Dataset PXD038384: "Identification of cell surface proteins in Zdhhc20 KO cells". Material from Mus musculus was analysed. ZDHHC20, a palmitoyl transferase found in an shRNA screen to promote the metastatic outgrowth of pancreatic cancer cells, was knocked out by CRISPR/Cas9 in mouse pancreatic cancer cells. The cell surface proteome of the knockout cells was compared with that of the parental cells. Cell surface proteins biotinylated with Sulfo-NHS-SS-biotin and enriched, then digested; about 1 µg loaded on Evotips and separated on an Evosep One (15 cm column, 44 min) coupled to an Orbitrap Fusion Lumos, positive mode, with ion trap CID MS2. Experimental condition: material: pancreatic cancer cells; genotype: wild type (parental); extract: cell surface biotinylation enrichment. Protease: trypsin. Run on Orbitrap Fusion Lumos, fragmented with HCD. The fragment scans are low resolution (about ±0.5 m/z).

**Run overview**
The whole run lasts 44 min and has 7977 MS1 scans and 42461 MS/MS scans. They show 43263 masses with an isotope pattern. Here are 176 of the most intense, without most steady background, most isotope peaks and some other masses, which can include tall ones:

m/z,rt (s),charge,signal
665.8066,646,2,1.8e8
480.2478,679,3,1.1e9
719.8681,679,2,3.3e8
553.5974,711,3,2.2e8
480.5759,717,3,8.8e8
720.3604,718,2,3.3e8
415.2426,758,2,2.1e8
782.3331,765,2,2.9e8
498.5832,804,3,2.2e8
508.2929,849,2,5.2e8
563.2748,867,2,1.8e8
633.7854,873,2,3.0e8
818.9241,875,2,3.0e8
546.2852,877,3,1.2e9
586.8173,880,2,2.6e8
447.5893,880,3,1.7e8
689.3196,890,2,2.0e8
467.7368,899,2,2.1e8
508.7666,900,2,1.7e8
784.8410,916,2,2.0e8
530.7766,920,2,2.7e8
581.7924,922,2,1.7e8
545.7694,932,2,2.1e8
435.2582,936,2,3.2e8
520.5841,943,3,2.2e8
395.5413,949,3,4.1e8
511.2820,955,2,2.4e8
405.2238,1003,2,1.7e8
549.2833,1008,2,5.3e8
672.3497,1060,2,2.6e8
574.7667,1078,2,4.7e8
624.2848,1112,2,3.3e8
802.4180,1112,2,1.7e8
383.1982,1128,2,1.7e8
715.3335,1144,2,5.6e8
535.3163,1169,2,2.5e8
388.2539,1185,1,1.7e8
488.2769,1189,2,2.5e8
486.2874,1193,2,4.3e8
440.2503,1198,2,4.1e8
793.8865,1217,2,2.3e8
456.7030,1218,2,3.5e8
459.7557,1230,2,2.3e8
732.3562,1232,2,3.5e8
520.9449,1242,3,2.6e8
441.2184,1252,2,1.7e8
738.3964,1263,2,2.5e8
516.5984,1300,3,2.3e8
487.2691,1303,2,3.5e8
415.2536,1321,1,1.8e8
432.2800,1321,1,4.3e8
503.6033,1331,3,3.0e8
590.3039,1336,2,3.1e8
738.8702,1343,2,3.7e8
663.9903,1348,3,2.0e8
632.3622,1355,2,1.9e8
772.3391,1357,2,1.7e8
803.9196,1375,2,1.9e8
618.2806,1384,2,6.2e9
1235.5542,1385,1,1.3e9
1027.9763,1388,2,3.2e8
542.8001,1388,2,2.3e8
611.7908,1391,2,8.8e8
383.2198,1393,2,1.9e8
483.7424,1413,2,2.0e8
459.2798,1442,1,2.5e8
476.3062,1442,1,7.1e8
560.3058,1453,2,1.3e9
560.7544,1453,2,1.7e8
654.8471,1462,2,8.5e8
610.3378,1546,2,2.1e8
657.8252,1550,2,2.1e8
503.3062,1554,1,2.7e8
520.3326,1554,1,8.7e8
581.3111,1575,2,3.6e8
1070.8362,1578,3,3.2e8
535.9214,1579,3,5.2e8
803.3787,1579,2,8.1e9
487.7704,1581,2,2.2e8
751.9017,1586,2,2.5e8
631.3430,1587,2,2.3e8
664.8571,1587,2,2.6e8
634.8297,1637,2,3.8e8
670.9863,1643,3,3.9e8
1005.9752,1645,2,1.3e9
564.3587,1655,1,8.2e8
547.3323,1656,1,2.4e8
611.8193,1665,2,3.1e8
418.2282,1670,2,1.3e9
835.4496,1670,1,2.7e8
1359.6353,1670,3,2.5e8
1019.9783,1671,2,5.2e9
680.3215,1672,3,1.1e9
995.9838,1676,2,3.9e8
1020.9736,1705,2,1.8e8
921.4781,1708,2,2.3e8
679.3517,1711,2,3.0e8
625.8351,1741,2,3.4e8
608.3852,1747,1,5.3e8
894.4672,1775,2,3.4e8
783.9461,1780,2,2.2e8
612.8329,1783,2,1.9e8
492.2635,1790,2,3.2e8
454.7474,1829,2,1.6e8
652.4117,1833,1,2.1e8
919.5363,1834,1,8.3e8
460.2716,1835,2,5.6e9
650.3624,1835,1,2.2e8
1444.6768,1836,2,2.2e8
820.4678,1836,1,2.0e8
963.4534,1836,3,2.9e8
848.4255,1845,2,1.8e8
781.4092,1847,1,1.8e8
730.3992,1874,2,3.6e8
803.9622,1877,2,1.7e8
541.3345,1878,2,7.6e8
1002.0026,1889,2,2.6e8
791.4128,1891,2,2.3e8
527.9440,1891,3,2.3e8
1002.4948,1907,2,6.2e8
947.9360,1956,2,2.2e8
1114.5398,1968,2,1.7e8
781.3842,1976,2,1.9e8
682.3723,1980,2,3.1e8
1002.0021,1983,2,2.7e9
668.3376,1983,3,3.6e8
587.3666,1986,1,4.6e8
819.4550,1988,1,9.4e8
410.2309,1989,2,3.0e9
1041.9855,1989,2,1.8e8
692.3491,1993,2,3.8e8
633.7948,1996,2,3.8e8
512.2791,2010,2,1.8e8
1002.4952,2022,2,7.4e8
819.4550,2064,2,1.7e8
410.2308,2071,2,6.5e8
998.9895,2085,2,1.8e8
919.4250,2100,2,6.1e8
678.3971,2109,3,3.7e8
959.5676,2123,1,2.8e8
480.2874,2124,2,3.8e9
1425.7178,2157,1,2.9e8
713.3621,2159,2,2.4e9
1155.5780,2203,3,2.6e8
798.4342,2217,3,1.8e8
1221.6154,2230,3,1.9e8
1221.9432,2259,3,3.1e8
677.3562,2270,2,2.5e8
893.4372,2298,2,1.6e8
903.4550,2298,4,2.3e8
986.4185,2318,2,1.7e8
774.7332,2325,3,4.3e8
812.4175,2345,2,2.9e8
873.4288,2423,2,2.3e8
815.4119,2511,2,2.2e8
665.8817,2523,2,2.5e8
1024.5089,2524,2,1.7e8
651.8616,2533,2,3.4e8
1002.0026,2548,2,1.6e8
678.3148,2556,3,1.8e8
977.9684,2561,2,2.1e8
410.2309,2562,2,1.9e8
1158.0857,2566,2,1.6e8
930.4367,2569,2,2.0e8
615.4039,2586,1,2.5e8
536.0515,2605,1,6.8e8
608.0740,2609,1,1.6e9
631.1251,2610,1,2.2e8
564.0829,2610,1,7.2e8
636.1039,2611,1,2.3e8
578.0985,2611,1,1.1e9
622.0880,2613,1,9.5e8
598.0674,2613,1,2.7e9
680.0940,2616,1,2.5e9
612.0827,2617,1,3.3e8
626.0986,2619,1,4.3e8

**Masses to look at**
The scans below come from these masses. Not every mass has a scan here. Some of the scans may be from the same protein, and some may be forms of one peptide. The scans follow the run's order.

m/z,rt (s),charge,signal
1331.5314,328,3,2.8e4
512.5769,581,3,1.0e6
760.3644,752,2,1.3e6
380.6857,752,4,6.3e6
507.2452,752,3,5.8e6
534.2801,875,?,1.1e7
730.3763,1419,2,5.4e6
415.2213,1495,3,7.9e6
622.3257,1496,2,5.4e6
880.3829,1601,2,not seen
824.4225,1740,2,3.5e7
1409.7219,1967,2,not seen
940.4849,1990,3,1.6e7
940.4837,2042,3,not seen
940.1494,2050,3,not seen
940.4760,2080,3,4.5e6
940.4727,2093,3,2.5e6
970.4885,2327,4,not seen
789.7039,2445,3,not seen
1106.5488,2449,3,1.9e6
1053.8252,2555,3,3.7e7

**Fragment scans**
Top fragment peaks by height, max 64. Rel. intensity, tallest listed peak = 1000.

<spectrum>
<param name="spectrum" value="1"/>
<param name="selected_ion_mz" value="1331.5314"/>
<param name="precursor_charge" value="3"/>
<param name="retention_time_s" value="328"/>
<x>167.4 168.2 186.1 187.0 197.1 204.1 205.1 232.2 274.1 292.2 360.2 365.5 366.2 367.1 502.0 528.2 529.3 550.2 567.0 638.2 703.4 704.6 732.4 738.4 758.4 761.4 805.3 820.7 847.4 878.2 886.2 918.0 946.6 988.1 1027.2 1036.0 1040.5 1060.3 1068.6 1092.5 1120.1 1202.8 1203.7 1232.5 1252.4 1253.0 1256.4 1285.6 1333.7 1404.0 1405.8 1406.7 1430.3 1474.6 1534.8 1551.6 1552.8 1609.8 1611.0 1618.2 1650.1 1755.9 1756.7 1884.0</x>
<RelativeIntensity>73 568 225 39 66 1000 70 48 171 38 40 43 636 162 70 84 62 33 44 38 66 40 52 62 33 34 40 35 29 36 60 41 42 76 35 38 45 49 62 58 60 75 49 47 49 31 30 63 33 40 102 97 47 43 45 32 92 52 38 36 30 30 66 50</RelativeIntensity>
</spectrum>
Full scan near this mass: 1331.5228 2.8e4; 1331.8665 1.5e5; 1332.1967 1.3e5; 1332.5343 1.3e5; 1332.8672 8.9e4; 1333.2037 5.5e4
Rank 1: unassigned

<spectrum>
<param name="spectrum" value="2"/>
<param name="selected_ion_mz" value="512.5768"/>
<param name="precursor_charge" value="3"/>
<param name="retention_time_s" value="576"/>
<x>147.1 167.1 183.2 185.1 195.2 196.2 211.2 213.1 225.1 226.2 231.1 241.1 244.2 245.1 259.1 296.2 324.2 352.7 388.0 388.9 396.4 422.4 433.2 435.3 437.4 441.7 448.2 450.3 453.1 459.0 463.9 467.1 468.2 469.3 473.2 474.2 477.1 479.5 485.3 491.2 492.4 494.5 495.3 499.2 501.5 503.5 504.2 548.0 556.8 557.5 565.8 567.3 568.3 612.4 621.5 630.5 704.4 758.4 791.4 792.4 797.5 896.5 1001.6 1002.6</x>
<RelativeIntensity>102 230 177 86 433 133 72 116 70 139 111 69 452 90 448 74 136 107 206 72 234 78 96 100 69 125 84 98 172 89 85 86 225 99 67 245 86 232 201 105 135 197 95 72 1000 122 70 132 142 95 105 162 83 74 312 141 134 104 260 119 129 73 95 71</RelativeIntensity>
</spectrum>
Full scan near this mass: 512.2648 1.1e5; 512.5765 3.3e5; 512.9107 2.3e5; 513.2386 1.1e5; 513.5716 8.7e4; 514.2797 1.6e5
Rank 1: EM[Oxidation]EEPISHVSHPK
Probability correct: 99%
Other possibilities: none close
Ion assignments:
  147.1 y1
  226.2 y2-H2O
  244.2 y2
  259.1 b2-H2O
  352.7 y6²⁺
  396.4 y7²⁺
  453.1 y8²⁺
  468.2 y4
  485.3 b8²⁺
  501.5 y9²⁺
  565.8 y10²⁺
  567.3 y5
  621.5 y11-H2O²⁺
  630.5 y11²⁺
  704.4 y6
  791.4 y7
  792.4 y7 M+1
  1001.6 y9
  1002.6 y9 M+1

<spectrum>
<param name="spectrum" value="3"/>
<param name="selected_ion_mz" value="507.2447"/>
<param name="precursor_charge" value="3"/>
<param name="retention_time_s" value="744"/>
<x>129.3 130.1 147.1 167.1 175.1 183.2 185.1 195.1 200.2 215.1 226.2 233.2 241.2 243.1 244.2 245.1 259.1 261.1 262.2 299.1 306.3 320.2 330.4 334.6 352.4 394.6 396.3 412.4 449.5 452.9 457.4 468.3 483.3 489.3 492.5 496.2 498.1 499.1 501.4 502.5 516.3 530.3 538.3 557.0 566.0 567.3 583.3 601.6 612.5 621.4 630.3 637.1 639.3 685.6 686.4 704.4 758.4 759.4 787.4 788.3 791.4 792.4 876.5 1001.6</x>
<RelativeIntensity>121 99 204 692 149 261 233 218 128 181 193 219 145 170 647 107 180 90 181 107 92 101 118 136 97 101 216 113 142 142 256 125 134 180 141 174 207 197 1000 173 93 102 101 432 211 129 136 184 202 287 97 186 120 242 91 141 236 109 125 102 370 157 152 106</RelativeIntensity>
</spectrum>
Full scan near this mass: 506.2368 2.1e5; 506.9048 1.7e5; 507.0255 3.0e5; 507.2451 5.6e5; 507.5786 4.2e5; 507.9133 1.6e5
Relative to scan 2, the neutral mass is about 16.00 Da lighter. The peaks in common include that scan's y4, y5, y6, y7, y7²⁺, y8²⁺, y9 and y10²⁺.
Rank 1: EMEEPISHVSHPK
Probability correct: 99%
Other possibilities: none close
Ion assignments:
  147.1 y1
  226.2 y2-H2O
  243.1 b2-H2O
  244.2 y2
  261.1 b2
  396.3 y7²⁺
  452.9 y8²⁺
  468.3 y4
  557.0 y10-H2O²⁺
  566.0 y10²⁺
  567.3 y5
  704.4 y6
  791.4 y7
  792.4 y7 M+1
  1001.6 y9

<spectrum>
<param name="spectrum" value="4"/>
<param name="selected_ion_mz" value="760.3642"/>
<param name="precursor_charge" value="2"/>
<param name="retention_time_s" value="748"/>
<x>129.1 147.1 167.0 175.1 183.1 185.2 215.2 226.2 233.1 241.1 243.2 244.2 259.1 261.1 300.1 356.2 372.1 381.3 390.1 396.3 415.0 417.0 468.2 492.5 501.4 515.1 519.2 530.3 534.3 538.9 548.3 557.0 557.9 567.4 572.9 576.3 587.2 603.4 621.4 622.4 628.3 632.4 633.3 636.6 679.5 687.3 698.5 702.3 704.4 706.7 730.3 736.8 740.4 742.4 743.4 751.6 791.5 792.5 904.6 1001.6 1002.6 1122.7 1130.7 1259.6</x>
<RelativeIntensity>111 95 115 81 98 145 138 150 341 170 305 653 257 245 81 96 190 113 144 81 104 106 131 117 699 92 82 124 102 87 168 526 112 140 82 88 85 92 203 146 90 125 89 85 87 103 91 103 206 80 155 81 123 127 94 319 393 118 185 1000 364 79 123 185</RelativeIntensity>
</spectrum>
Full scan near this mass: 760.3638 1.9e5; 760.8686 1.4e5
The same neutral mass as scan 3, in a different charge state and at about the same time. Recurring here: scan 3's y1, y2, y4, y5, y6, y7, y7²⁺ and y9.
Rank 1: EMEEPISHVSHPK
Probability correct: 99%
Other possibilities: none close
Ion assignments:
  129.1 y1-H2O
  147.1 y1
  226.2 y2-H2O
  233.1 a2
  243.2 b2-H2O
  244.2 y2
  261.1 b2
  372.1 b3-H2O
  381.3 y3
  390.1 b3
  396.3 y7²⁺
  468.2 y4
  501.4 y9²⁺
  519.2 b4
  557.0 y10-H2O²⁺
  567.4 y5
  704.4 y6
  751.6 p-H2O²⁺
  791.5 y7
  792.5 y7 M+1
  904.6 y8
  1001.6 y9
  1002.6 y9 M+1
  1122.7 b10-NH3
  1130.7 y10
  1259.6 y11 or b11-NH3

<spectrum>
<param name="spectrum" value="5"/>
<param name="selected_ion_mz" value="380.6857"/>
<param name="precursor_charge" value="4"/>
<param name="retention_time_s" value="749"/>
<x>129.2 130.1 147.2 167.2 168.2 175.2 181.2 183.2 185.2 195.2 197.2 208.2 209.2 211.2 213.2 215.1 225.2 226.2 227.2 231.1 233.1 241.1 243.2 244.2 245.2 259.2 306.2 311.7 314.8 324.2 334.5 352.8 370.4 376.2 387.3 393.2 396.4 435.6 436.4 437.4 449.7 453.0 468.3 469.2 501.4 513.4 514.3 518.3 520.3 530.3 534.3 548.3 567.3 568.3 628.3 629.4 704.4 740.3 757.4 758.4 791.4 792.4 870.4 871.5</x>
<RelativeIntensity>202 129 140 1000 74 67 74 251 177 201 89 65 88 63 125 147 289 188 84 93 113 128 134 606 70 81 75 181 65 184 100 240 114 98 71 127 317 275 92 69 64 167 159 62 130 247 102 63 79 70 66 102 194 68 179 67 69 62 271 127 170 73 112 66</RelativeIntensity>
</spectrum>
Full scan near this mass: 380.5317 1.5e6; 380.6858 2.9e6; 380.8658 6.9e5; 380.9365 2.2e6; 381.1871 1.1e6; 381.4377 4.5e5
The same neutral mass as scan 4, in a different charge state and at about the same time. Recurring here: that scan's y1, y2, y4, y5, y6, y7, y7²⁺ and y9²⁺.
Rank 1: EMEEPISHVSHPK
Probability correct: 99%
Other possibilities: none close
Ion assignments:
  147.2 y1
  233.1 a2
  244.2 y2
  352.8 y6²⁺
  376.2 p-H2O⁴⁺
  387.3 y7-H2O²⁺
  396.4 y7²⁺
  453.0 y8²⁺
  468.3 y4
  469.2 y4 M+1
  501.4 y9²⁺
  567.3 y5
  568.3 y5 M+1
  704.4 y6
  791.4 y7
  792.4 y7 M+1

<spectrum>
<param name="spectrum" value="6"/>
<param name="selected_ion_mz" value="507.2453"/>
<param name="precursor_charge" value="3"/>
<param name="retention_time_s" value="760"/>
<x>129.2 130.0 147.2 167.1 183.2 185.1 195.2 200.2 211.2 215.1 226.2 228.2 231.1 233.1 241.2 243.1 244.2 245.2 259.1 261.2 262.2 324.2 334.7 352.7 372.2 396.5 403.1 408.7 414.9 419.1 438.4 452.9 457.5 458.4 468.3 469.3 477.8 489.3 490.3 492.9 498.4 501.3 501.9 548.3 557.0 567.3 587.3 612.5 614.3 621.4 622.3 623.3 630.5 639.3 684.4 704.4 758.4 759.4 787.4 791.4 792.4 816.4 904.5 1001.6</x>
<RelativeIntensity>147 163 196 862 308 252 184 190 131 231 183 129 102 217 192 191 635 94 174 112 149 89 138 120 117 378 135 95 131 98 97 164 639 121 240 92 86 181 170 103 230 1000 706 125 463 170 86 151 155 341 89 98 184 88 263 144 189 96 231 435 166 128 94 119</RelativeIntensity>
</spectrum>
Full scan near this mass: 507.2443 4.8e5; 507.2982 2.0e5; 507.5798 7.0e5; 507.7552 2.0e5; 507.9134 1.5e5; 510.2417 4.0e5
Same neutral mass as scan 4, in a different charge state and at about the same time. Shared peaks include that scan's y2, y4, y5, y6, y7, y7²⁺, y8 and y9.
Rank 1: EMEEPISHVSHPK
Probability correct: 99%
Other possibilities: none close
Ion assignments:
  129.2 y1-H2O
  147.2 y1
  226.2 y2-H2O
  233.1 a2
  243.1 b2-H2O
  244.2 y2
  261.2 b2
  352.7 y6²⁺
  396.5 y7²⁺
  408.7 b7²⁺
  452.9 y8²⁺
  468.3 y4
  469.3 y4 M+1
  557.0 y10-H2O²⁺
  567.3 y5
  621.4 y11-H2O²⁺
  630.5 y11²⁺
  704.4 y6
  791.4 y7
  792.4 y7 M+1
  816.4 b7
  904.5 y8
  1001.6 y9

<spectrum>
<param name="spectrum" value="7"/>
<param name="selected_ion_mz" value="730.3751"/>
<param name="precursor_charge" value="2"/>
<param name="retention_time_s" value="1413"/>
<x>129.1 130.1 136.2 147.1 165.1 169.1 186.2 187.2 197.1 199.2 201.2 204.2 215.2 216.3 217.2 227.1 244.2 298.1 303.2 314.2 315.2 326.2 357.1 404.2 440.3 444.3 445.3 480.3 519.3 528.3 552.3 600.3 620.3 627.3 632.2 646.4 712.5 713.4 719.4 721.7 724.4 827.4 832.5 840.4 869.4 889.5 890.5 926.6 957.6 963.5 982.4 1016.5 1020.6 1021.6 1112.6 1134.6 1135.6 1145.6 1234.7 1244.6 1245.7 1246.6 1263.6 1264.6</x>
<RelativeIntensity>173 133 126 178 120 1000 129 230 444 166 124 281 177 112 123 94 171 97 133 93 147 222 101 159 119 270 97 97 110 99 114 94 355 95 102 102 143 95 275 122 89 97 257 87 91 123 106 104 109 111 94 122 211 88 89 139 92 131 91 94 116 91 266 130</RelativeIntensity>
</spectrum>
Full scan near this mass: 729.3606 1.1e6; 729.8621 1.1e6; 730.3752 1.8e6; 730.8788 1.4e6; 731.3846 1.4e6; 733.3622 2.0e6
Rank 1: PVENGMLVTDTVGK
Probability correct: 99%
Other possibilities: none close
Ion assignments:
  129.1 y1-H2O
  147.1 y1
  169.1 a2
  186.2 y2-H2O
  197.1 b2
  204.2 y2
  298.1 a3
  303.2 y3
  326.2 b3
  404.2 y4
  440.3 b4
  480.3 b5-NH3
  519.3 y5
  600.3 a6
  620.3 y6
  719.4 y7
  721.7 p-H2O²⁺
  724.4 b7-NH3
  832.5 y8
  840.4 b8
  963.5 y9
  1020.6 y10
  1021.6 y10 M+1
  1134.6 y11
  1135.6 y11 M+1
  1263.6 y12
  1264.6 y12 M+1

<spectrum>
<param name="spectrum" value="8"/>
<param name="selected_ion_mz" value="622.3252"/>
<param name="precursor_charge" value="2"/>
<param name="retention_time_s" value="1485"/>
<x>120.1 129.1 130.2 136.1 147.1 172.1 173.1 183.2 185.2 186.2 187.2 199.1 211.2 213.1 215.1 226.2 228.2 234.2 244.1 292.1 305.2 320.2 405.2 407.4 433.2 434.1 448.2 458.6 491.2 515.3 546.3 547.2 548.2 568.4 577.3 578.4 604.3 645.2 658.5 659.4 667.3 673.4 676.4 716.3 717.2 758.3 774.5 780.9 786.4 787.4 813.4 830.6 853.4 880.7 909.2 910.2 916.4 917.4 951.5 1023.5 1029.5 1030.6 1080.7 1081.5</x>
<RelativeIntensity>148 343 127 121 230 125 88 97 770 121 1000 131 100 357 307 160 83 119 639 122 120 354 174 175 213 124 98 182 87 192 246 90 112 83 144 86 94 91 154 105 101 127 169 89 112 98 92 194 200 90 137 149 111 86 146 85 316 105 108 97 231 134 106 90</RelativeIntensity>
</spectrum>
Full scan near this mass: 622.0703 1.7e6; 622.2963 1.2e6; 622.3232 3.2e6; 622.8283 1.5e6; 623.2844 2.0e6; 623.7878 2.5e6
Rank 1: TIICHVEGFPK
Probability correct: 90%
Other possibilities: none close
Ion assignments:
  120.1 Imm-F
  129.1 y1-H2O
  147.1 y1
  187.2 a2
  215.1 b2
  226.2 y2-H2O
  244.1 y2
  407.4 y7²⁺
  448.2 y4
  515.3 y9²⁺
  568.4 b5
  577.3 y5
  676.4 y6
  813.4 y7
  853.4 b8
  916.4 y8
  917.4 y8 M+1
  1029.5 y9
  1030.6 y9 M+1

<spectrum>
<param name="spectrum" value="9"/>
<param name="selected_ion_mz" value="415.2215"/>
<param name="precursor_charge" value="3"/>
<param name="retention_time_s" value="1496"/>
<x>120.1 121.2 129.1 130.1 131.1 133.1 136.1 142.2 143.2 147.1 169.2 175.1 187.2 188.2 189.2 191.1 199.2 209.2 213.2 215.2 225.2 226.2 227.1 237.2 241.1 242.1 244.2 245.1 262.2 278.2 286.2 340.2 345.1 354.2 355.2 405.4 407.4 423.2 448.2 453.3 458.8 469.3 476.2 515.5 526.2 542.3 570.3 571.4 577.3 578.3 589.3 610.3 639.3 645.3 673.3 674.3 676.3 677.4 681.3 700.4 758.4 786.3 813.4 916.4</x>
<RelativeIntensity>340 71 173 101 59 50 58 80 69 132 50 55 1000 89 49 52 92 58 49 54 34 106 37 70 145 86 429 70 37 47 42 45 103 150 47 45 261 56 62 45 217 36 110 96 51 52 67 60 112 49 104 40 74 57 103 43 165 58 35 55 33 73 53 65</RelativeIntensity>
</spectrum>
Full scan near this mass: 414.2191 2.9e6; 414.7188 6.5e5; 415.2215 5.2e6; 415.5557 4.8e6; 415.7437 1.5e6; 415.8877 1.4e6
The same neutral mass as scan 8, at another charge and at about the same time. Shared peaks include scan 8's y2, y4, y5, y6, y7, y7²⁺, y8 and y9²⁺.
Rank 1: TIICHVEGFPK
Probability correct: 99%
Other possibilities: none close
Ion assignments:
  120.1 Imm-F
  129.1 y1-H2O
  147.1 y1
  187.2 a2
  215.2 b2
  226.2 y2-H2O
  244.2 y2
  407.4 y7²⁺
  448.2 y4
  458.8 y8²⁺
  515.5 y9²⁺
  577.3 y5
  578.3 y5 M+1
  676.3 y6
  677.4 y6 M+1
  813.4 y7
  916.4 y8

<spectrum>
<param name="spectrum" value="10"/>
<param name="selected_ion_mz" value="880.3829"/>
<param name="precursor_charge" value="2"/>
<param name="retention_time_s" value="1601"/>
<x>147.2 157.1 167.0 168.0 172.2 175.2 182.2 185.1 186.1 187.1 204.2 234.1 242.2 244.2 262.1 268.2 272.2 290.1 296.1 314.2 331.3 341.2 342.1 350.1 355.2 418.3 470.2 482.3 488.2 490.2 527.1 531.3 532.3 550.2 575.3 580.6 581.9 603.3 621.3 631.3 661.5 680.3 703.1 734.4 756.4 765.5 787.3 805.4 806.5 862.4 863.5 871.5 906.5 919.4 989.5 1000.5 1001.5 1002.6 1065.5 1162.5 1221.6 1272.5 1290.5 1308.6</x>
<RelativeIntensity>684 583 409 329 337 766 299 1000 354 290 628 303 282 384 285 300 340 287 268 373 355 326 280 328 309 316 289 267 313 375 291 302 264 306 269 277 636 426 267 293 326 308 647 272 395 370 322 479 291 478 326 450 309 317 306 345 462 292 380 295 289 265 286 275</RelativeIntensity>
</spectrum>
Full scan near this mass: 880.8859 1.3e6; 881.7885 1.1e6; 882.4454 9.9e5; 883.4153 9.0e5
Rank 1: SSPSFSSLHYQDAGNY
Probability correct: 85%
Other possibilities: none close
Ion assignments:
  147.2 a2
  157.1 b2-H2O
  175.2 b2
  182.2 y1
  244.2 a3
  272.2 b3
  296.1 y2
  341.2 b4-H2O
  488.2 b5-H2O
  575.3 b6-H2O
  680.3 b7
  871.5 p-H2O²⁺
  1221.6 b11
  1308.6 a12

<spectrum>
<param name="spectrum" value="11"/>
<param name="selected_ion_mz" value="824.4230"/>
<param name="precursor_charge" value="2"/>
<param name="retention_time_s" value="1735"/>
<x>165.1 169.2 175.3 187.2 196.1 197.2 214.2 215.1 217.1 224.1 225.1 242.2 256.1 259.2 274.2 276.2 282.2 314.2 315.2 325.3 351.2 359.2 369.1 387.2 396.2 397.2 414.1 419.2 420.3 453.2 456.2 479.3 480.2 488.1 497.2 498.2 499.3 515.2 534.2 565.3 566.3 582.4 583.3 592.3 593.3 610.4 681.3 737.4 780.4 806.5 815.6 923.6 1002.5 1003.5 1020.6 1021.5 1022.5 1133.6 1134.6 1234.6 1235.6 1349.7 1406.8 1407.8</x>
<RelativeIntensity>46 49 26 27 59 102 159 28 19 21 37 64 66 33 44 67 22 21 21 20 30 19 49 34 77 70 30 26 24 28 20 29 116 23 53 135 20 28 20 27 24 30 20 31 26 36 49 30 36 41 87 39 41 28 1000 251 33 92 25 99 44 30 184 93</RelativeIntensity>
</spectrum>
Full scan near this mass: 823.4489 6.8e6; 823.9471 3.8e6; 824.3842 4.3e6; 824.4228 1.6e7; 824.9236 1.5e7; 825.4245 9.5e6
Rank 1: QIGDTLPVSCTISASR
Probability correct: 99%
Other possibilities: none close
Ion assignments:
  175.3 y1
  214.2 a2
  224.1 b2-H2O
  225.1 b2-NH3
  242.2 b2
  282.2 b3-NH3
  315.2 y3-H2O
  396.2 b4-H2O
  420.3 y4
  497.2 b5-H2O
  498.2 b5-NH3
  499.3 b5-NH3 M+1
  515.2 b5
  610.4 b6-H2O
  737.4 y7
  815.6 p-H2O²⁺
  923.6 y9
  1002.5 y10-H2O
  1020.6 y10
  1021.5 y10 M+1
  1133.6 y11
  1134.6 y11 M+1
  1234.6 y12
  1235.6 y12 M+1
  1349.7 y13
  1406.8 y14
  1407.8 y14 M+1

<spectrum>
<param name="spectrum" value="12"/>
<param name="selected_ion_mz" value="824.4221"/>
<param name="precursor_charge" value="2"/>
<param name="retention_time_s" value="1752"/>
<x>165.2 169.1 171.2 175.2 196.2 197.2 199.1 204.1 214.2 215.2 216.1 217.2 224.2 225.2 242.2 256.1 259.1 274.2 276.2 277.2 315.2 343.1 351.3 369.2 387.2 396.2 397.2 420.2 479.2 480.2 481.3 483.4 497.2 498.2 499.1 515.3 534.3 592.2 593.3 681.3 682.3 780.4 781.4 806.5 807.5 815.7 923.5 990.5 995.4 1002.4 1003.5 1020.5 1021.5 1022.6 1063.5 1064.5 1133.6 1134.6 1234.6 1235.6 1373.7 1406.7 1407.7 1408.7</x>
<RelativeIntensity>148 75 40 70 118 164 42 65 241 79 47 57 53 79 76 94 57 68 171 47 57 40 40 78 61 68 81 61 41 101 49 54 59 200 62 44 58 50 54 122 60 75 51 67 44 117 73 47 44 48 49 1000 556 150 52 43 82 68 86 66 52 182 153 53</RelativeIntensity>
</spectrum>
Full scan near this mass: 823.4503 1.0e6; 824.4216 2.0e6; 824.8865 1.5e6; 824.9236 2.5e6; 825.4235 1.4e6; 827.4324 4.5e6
The same precursor as scan 11 and at about the same time. The peaks in common include scan 11's b2, y1, y4, y9, y10, y11, y12 and y14.
Rank 1: QIGDTLPVSCTISASR
Probability correct: 90%
Other possibilities: none close
Ion assignments:
  175.2 y1
  214.2 a2
  224.2 b2-H2O
  225.2 b2-NH3
  242.2 b2
  315.2 y3-H2O
  396.2 b4-H2O
  397.2 b4-NH3
  420.2 y4
  497.2 b5-H2O
  498.2 b5-NH3
  499.1 b5-NH3 M+1
  815.7 p-H2O²⁺
  923.5 y9
  1002.4 y10-H2O
  1003.5 y10-NH3
  1020.5 y10
  1021.5 y10 M+1
  1133.6 y11
  1134.6 y11 M+1
  1234.6 y12
  1235.6 y12 M+1
  1406.7 y14
  1407.7 y14 M+1

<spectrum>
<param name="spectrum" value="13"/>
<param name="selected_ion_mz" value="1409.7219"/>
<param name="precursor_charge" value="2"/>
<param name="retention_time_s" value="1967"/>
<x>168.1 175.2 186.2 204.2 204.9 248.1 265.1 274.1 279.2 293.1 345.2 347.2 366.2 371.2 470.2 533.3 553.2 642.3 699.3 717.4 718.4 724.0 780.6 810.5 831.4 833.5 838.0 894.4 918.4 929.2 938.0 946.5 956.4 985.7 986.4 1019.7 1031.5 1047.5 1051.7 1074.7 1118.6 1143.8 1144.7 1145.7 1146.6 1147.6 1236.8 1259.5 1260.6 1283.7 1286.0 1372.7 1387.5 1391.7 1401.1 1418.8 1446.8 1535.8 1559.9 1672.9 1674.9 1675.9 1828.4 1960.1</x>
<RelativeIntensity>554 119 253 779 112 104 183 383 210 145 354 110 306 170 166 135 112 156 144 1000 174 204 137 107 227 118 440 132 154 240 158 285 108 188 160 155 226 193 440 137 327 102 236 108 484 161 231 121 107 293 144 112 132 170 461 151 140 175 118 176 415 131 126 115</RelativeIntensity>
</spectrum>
Rank 1: RNMAASTTITVHYLDLSLNPSGEVTK
Probability correct: 99%
Other possibilities: none close
Ion assignments:
  248.1 y2
  347.2 y3
  533.3 y5
  699.3 y7-H2O
  717.4 y7
  718.4 y7 M+1
  724.0 b13²⁺
  780.6 b14²⁺
  831.4 y8
  833.5 b8
  838.0 b15²⁺
  894.4 b16²⁺
  918.4 a9
  938.0 b17²⁺
  946.5 b9
  1031.5 y10
  1047.5 b10
  1051.7 b19²⁺
  1118.6 a11
  1144.7 y11
  1145.7 y11 M+1
  1146.6 b11
  1147.6 b11 M+1
  1236.8 b23²⁺
  1259.5 y12
  1260.6 y12 M+1
  1283.7 b12
  1372.7 y13
  1401.1 p-H2O²⁺
  1446.8 b13
  1535.8 y14
  1559.9 b14
  1672.9 y15
  1674.9 b15
  1675.9 b15 M+1
  1960.1 a18

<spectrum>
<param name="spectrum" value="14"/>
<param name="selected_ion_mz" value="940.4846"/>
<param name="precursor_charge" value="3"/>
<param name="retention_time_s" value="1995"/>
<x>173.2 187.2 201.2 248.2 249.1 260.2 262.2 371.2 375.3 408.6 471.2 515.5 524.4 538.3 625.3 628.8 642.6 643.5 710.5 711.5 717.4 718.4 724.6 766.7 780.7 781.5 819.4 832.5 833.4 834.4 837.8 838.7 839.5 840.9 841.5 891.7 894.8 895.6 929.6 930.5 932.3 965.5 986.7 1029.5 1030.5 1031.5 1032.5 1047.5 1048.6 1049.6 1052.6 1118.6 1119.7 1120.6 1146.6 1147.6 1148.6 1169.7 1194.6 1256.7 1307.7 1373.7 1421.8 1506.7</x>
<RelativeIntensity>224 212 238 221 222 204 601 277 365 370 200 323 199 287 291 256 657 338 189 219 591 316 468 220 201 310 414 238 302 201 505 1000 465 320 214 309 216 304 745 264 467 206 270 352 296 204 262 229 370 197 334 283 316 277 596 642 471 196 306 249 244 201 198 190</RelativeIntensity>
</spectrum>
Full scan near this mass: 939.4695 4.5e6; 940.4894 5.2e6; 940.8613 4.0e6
Rank 1: RNMAASTTITVHYLDLSLNPSGEVTK picked at isotope +1
Probability correct: 35%
Other possibilities: RN[Deamidated]MAASTTITVHYLDLSLNPSGEVTK (20%); RNMAASTTITVHYLDLSLN[Deamidated]PSGEVTK (20%)
Ion assignments (top candidate):
  248.2 y2
  524.4 b10²⁺
  625.3 y17³⁺
  642.6 b12²⁺
  717.4 y7
  718.4 y7 M+1
  780.7 b14²⁺
  833.4 b8
  834.4 b8 M+1
  837.8 b15²⁺
  891.7 b25³⁺
  894.8 b16²⁺
  1029.5 b10-H2O
  1047.5 b10
  1118.6 a11
  1146.6 b11

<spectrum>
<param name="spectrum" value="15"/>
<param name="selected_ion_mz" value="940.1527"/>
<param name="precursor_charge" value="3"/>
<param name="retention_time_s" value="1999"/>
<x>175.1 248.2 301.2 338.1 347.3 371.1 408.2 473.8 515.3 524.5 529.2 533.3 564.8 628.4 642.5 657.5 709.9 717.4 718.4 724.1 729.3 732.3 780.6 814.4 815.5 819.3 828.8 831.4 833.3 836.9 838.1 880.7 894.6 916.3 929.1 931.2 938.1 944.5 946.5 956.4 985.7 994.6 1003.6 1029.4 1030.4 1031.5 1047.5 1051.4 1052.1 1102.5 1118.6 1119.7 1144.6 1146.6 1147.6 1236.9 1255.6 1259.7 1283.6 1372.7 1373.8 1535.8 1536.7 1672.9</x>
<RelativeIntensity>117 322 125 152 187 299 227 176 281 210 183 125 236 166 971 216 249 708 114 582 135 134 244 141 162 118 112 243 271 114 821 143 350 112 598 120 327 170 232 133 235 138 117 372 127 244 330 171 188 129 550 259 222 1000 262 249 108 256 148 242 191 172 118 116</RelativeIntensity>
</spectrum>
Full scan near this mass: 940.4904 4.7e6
Same neutral mass as scan 13, at another charge. Shared peaks include that scan's y7, y8, y10, y11, y12, y13, y14 and y15.
Rank 1: RNMAASTTITVHYLDLSLNPSGEVTK
Probability correct: 99%
Other possibilities: none close
Ion assignments:
  248.2 y2
  347.3 y3
  473.8 b9²⁺
  524.5 b10²⁺
  533.3 y5
  642.5 b12²⁺
  717.4 y7
  718.4 y7 M+1
  724.1 b13²⁺
  732.3 b7
  780.6 b14²⁺
  814.4 y8-NH3
  815.5 b8-H2O
  831.4 y8
  833.3 b8
  836.9 y15²⁺
  838.1 b15²⁺
  894.6 b16²⁺
  929.1 b17-H2O²⁺
  938.1 b17²⁺
  944.5 y9
  946.5 b9
  985.7 b18-H2O²⁺
  994.6 b18²⁺
  1031.5 y10
  1047.5 b10
  1051.4 b19²⁺
  1118.6 a11
  1144.6 y11
  1146.6 b11
  1147.6 b11 M+1
  1236.9 b23²⁺
  1255.6 a12
  1259.7 y12
  1283.6 b12
  1372.7 y13
  1373.8 y13 M+1
  1535.8 y14
  1536.7 y14 M+1
  1672.9 y15

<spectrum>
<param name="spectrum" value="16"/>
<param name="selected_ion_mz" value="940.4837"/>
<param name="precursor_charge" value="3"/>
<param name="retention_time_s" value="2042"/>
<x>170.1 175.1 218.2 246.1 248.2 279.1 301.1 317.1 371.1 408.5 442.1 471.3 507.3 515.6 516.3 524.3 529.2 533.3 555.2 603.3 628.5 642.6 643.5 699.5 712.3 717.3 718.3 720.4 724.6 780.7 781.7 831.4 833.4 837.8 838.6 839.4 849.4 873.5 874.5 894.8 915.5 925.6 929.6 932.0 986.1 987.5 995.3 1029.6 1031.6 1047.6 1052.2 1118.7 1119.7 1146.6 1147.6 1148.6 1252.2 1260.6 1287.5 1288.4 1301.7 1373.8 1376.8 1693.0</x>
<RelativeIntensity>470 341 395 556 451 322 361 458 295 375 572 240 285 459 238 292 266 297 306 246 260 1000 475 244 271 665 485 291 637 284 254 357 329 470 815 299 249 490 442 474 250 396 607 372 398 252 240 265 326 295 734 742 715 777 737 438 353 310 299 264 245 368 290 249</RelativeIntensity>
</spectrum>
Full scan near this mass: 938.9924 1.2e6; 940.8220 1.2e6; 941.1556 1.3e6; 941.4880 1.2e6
Rank 1: no reliable match

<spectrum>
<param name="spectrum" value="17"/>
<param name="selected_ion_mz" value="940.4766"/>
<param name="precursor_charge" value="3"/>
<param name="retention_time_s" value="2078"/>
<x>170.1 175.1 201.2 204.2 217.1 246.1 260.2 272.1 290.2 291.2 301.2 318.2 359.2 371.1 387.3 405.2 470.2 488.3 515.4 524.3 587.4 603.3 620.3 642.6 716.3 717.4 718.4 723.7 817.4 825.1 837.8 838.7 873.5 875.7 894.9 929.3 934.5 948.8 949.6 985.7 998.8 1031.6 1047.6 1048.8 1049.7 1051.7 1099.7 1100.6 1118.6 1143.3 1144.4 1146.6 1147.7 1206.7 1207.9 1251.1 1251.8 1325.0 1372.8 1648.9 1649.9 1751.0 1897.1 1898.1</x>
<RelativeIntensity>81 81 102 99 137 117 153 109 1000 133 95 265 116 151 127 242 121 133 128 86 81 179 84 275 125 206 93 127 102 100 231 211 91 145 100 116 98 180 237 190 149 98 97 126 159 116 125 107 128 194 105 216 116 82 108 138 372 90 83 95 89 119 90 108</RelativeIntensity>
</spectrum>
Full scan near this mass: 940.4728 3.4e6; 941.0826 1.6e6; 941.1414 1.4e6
Compared with scan 15, the neutral mass is about 0.97 Da heavier. Shared peaks include that scan's b16²⁺, y7, y10 and y13.
Rank 1: RN[Deamidated]MAASTTITVHYLDLSLNPSGEVTK
Probability correct: 70%
Other possibilities: none close
Ion assignments:
  272.1 b2
  359.2 y7²⁺
  603.3 y6-NH3
  620.3 y6
  716.3 b7-NH3
  717.4 y7
  718.4 y7 M+1
  817.4 b8-NH3
  894.9 b16²⁺
  934.5 p-H2O³⁺
  1031.6 y10
  1372.8 y13

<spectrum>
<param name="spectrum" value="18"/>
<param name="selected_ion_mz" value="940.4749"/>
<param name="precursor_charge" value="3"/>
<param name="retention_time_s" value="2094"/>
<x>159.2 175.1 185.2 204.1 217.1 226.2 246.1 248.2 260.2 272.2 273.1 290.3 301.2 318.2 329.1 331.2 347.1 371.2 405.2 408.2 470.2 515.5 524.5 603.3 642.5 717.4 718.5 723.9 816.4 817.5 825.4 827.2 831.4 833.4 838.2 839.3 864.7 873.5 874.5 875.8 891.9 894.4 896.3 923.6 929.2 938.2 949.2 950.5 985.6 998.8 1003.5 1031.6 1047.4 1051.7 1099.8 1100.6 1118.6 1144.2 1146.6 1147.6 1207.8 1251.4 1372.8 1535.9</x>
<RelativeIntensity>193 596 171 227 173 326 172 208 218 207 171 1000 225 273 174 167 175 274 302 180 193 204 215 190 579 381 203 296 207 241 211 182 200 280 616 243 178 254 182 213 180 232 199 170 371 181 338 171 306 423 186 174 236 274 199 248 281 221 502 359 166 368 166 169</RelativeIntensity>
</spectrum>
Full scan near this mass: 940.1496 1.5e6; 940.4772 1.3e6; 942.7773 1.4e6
Rank 1: RNMAASTTITVHYLDLSLNPSGEVTK picked at isotope +1
Probability correct: 80%
Other possibilities: RN[Deamidated]MAASTTITVHYLDLSLNPSGEVTK (5%)
Ion assignments (top candidate):
  248.2 y2
  329.1 y3-H2O
  347.1 y3
  524.5 b10²⁺
  603.3 y6-NH3 or a6
  642.5 b12²⁺
  717.4 y7
  718.5 y7 M+1
  723.9 b13²⁺
  816.4 b8-NH3
  831.4 y8
  833.4 b8
  838.2 b15²⁺
  891.9 b25³⁺
  894.4 b16²⁺
  929.2 b17-H2O²⁺
  938.2 b17²⁺
  985.6 b18-H2O²⁺
  1031.6 y10
  1047.4 b10
  1051.7 b19²⁺
  1118.6 a11
  1146.6 b11
  1147.6 b11 M+1
  1372.8 y13
  1535.9 y14

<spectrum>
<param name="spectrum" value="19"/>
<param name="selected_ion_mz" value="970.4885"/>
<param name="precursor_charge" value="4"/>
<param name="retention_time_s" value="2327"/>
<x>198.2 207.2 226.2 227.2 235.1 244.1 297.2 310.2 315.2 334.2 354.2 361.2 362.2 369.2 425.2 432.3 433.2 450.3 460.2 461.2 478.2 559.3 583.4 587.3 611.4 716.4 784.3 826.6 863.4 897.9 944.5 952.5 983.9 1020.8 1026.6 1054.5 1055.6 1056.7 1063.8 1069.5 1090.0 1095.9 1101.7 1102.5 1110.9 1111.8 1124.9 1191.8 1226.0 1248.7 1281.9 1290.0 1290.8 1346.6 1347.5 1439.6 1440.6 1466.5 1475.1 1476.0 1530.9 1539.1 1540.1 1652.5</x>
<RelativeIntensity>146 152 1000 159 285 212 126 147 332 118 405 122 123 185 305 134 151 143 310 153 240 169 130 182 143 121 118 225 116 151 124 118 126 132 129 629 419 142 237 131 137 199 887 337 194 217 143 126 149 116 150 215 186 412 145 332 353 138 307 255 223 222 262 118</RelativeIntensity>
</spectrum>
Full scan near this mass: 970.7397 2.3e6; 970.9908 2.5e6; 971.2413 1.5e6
Rank 1: GSVAYVPQQAWIQN[Deamidated]DSLRENILFGHPLQENYYK
Probability correct: 45%
Other possibilities: GSVAYVPQQAWIQNDSLREN[Deamidated]ILFGHPLQENYYK (30%); GSVAYVPQQAWIQNDSLRENILFGHPLQENYYK picked at isotope +1 (10%); GSVAYVPQQAWIQ[Deamidated]NDSLRENILFGHPLQENYYK (5%)
The 1 Da shift has two readings: isotope or deamidation.
Ion assignments (top candidate):
  226.2 b3-H2O
  244.1 b3
  297.2 b4-H2O
  310.2 y2
  315.2 b4
  450.3 a5
  460.2 b5-H2O
  478.2 b5
  559.3 b6-H2O
  587.3 y4
  716.4 y5
  784.3 b8-H2O
  1026.6 y25³⁺
  1054.5 y8
  1055.6 y8 M+1
  1069.5 y26³⁺
  1101.7 y27³⁺
  1110.9 y18²⁺
  1191.8 y9
  1226.0 y20²⁺
  1248.7 y10
  1290.0 y21²⁺
  1346.6 y22²⁺
  1439.6 y23²⁺
  1475.1 y24²⁺
  1539.1 y25²⁺

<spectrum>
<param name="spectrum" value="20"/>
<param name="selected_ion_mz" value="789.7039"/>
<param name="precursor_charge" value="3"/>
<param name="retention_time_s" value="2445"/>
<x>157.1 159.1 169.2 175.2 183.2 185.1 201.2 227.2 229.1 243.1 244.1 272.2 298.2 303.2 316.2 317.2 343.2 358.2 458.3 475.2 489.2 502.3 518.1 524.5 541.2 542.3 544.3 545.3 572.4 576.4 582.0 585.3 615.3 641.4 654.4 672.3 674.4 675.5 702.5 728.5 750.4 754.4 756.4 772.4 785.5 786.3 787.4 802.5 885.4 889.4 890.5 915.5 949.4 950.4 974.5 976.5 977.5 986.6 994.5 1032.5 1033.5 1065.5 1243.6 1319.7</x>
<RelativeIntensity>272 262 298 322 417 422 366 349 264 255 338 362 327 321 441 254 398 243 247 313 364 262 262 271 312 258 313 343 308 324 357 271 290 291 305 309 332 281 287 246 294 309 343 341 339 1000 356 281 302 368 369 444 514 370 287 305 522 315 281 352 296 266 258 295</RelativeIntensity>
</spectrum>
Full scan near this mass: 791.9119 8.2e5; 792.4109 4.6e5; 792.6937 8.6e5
Rank 1: HYQDAGNYVCETALQEVEGLK
Probability correct: 99%
Other possibilities: none close
Ion assignments:
  159.1 y3²⁺
  243.1 y2-NH3
  317.2 y3
  458.3 y8²⁺
  475.2 b8²⁺
  544.3 y10²⁺ or b4
  545.3 y5
  576.4 b10²⁺
  615.3 b5
  672.3 b6
  674.4 y6
  786.3 b7
  787.4 b7 M+1
  802.5 y7
  915.5 y8
  949.4 b8
  950.4 b8 M+1
  986.6 y9
  1319.7 y12

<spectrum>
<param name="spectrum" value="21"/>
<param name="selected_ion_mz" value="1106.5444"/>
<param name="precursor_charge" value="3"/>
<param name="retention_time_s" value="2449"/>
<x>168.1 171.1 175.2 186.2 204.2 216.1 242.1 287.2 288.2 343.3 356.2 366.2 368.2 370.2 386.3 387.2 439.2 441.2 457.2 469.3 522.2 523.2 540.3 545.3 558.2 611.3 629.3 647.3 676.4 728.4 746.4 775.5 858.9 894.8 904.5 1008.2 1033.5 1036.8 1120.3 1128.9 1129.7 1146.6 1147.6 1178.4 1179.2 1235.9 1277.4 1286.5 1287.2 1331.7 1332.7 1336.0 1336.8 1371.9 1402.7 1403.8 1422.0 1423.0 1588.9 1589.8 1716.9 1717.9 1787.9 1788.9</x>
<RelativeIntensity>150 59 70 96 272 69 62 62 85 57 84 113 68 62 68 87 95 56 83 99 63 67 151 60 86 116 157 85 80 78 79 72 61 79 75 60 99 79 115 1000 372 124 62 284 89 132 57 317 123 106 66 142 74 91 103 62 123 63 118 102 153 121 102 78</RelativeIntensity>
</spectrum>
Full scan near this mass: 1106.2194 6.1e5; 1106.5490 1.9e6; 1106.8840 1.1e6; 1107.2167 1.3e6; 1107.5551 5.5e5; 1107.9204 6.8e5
Rank 1: SGASTATAVTDVPSGN[Deamidated]LAGAGEAGKLEEVMQELR
Probability correct: 75%
Other possibilities: none close
Ion assignments:
  175.2 y1
  216.1 b3
  288.2 y2
  386.3 b5-H2O
  387.2 b5-NH3
  457.2 b6-H2O
  545.3 y4
  558.2 b7-H2O
  629.3 b8-H2O
  647.3 b8
  676.4 y5
  728.4 b9-H2O
  746.4 b9
  775.5 y6
  858.9 y16²⁺
  894.8 y17²⁺
  904.5 y7
  1033.5 y8
  1120.3 y22-H2O²⁺
  1128.9 y22²⁺
  1146.6 y9
  1147.6 y9 M+1
  1178.4 y23²⁺
  1235.9 y24²⁺
  1286.5 y25²⁺
  1331.7 y11
  1332.7 y11 M+1
  1336.0 y26²⁺
  1371.9 y27²⁺
  1402.7 y12
  1403.8 y12 M+1
  1422.0 y28²⁺
  1588.9 y14
  1589.8 y14 M+1
  1716.9 y16
  1717.9 y16 M+1
  1787.9 y17
  1788.9 y17 M+1

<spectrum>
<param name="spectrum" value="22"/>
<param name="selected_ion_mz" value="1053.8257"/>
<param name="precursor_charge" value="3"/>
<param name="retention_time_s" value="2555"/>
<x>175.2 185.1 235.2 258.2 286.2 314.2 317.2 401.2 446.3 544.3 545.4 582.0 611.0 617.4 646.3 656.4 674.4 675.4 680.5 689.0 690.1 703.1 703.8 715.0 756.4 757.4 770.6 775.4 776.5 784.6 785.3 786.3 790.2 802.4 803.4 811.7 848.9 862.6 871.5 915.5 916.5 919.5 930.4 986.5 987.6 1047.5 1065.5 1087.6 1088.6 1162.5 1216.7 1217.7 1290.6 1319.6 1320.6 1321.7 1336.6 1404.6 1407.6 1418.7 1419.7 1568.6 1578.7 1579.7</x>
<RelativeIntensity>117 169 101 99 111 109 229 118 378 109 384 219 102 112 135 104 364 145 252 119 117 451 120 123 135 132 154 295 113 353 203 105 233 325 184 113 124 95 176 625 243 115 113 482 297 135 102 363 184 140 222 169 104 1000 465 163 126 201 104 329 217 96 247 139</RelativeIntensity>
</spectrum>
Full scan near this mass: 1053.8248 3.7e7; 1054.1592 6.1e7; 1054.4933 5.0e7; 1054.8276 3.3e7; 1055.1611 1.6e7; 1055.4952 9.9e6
Relative to scan 20, the neutral mass is about 792.37 Da heavier. Recurring here: that scan's y3, y5, y6, y7, y8, y9 and y12. Moved by the same mass, divided by the ion's charge: scan 20's b5 to 1407.6 (b13 here), b7 to 1578.7 (b15 here), b8²⁺ to 871.5 (b16²⁺ here).
Rank 1: SSPSFSSLHYQDAGNYVCETALQEVEGLK
Probability correct: 99%
Other possibilities: none close
Ion assignments:
  317.2 y3
  446.3 y4
  544.3 y10²⁺
  545.4 y5
  656.4 y6-H2O
  674.4 y6
  675.4 y6 M+1
  775.4 b8-H2O
  776.5 b8-H2O M+1
  802.4 y7
  803.4 y7 M+1
  871.5 b16²⁺
  915.5 y8
  916.5 y8 M+1
  930.4 b9
  986.5 y9
  987.6 y9 M+1
  1065.5 a10
  1087.6 y10
  1088.6 y10 M+1
  1216.7 y11
  1217.7 y11 M+1
  1319.6 y12
  1320.6 y12 M+1
  1336.6 b12
  1407.6 b13
  1418.7 y13
  1419.7 y13 M+1
  1578.7 b15
  1579.7 b15 M+1

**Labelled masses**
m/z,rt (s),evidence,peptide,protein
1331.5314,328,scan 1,unknown,-
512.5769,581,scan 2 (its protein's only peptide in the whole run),EM[Oxidation]EEPISHVSHPK,Vsig1 (rests on one peptide)
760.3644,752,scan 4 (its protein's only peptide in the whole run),EMEEPISHVSHPK,Vsig1 (rests on one peptide)
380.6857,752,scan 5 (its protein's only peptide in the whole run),EMEEPISHVSHPK,Vsig1 (rests on one peptide)
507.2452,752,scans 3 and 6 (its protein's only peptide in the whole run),EMEEPISHVSHPK,Vsig1 (rests on one peptide)
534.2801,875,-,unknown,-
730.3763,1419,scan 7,PVENGMLVTDTVGK,Abcc1
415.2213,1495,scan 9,TIICHVEGFPK,Alcam
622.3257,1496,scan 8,TIICHVEGFPK,Alcam
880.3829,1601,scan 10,SSPSFSSLHYQDAGNY,Alcam
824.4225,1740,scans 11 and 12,QIGDTLPVSCTISASR,Alcam
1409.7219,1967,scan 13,RNMAASTTITVHYLDLSLNPSGEVTK,Alcam
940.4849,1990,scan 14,RNMAASTTITVHYLDLSLNPSGEVTK picked at isotope +1 (only a guess),"Alcam, if the peptide is right"
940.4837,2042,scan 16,unknown,-
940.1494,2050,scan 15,RNMAASTTITVHYLDLSLNPSGEVTK,Alcam
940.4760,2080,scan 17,RN[Deamidated]MAASTTITVHYLDLSLNPSGEVTK (uncertain),"Alcam, if the peptide is right"
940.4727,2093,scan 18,RNMAASTTITVHYLDLSLNPSGEVTK picked at isotope +1 (modification uncertain),Alcam
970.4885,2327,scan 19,GSVAYVPQQAWIQN[Deamidated]DSLRENILFGHPLQENYYK (uncertain),Abcc1
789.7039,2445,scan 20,HYQDAGNYVCETALQEVEGLK,Alcam
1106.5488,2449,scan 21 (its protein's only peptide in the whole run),SGASTATAVTDVPSGN[Deamidated]LAGAGEAGKLEEVMQELR (uncertain),"Coro1b, if the peptide is right (rests on one peptide)"
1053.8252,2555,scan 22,SSPSFSSLHYQDAGNYVCETALQEVEGLK,Alcam

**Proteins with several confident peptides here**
- Scans 7 and 19: 2 peptides of Multidrug resistance-associated protein 1 (Abcc1, O35379). These scans cover residues 706-738 and 892-905 of its 1528 residues.
- Scans 8, 9, 10, 11, 12, 13, 15, 18, 20 and 22: 6 peptides of CD166 antigen (Alcam, Q61490). These scans cover residues 319-360, 375-403 and 432-442 of its 583 residues. Scans 14 and 17 may belong here too.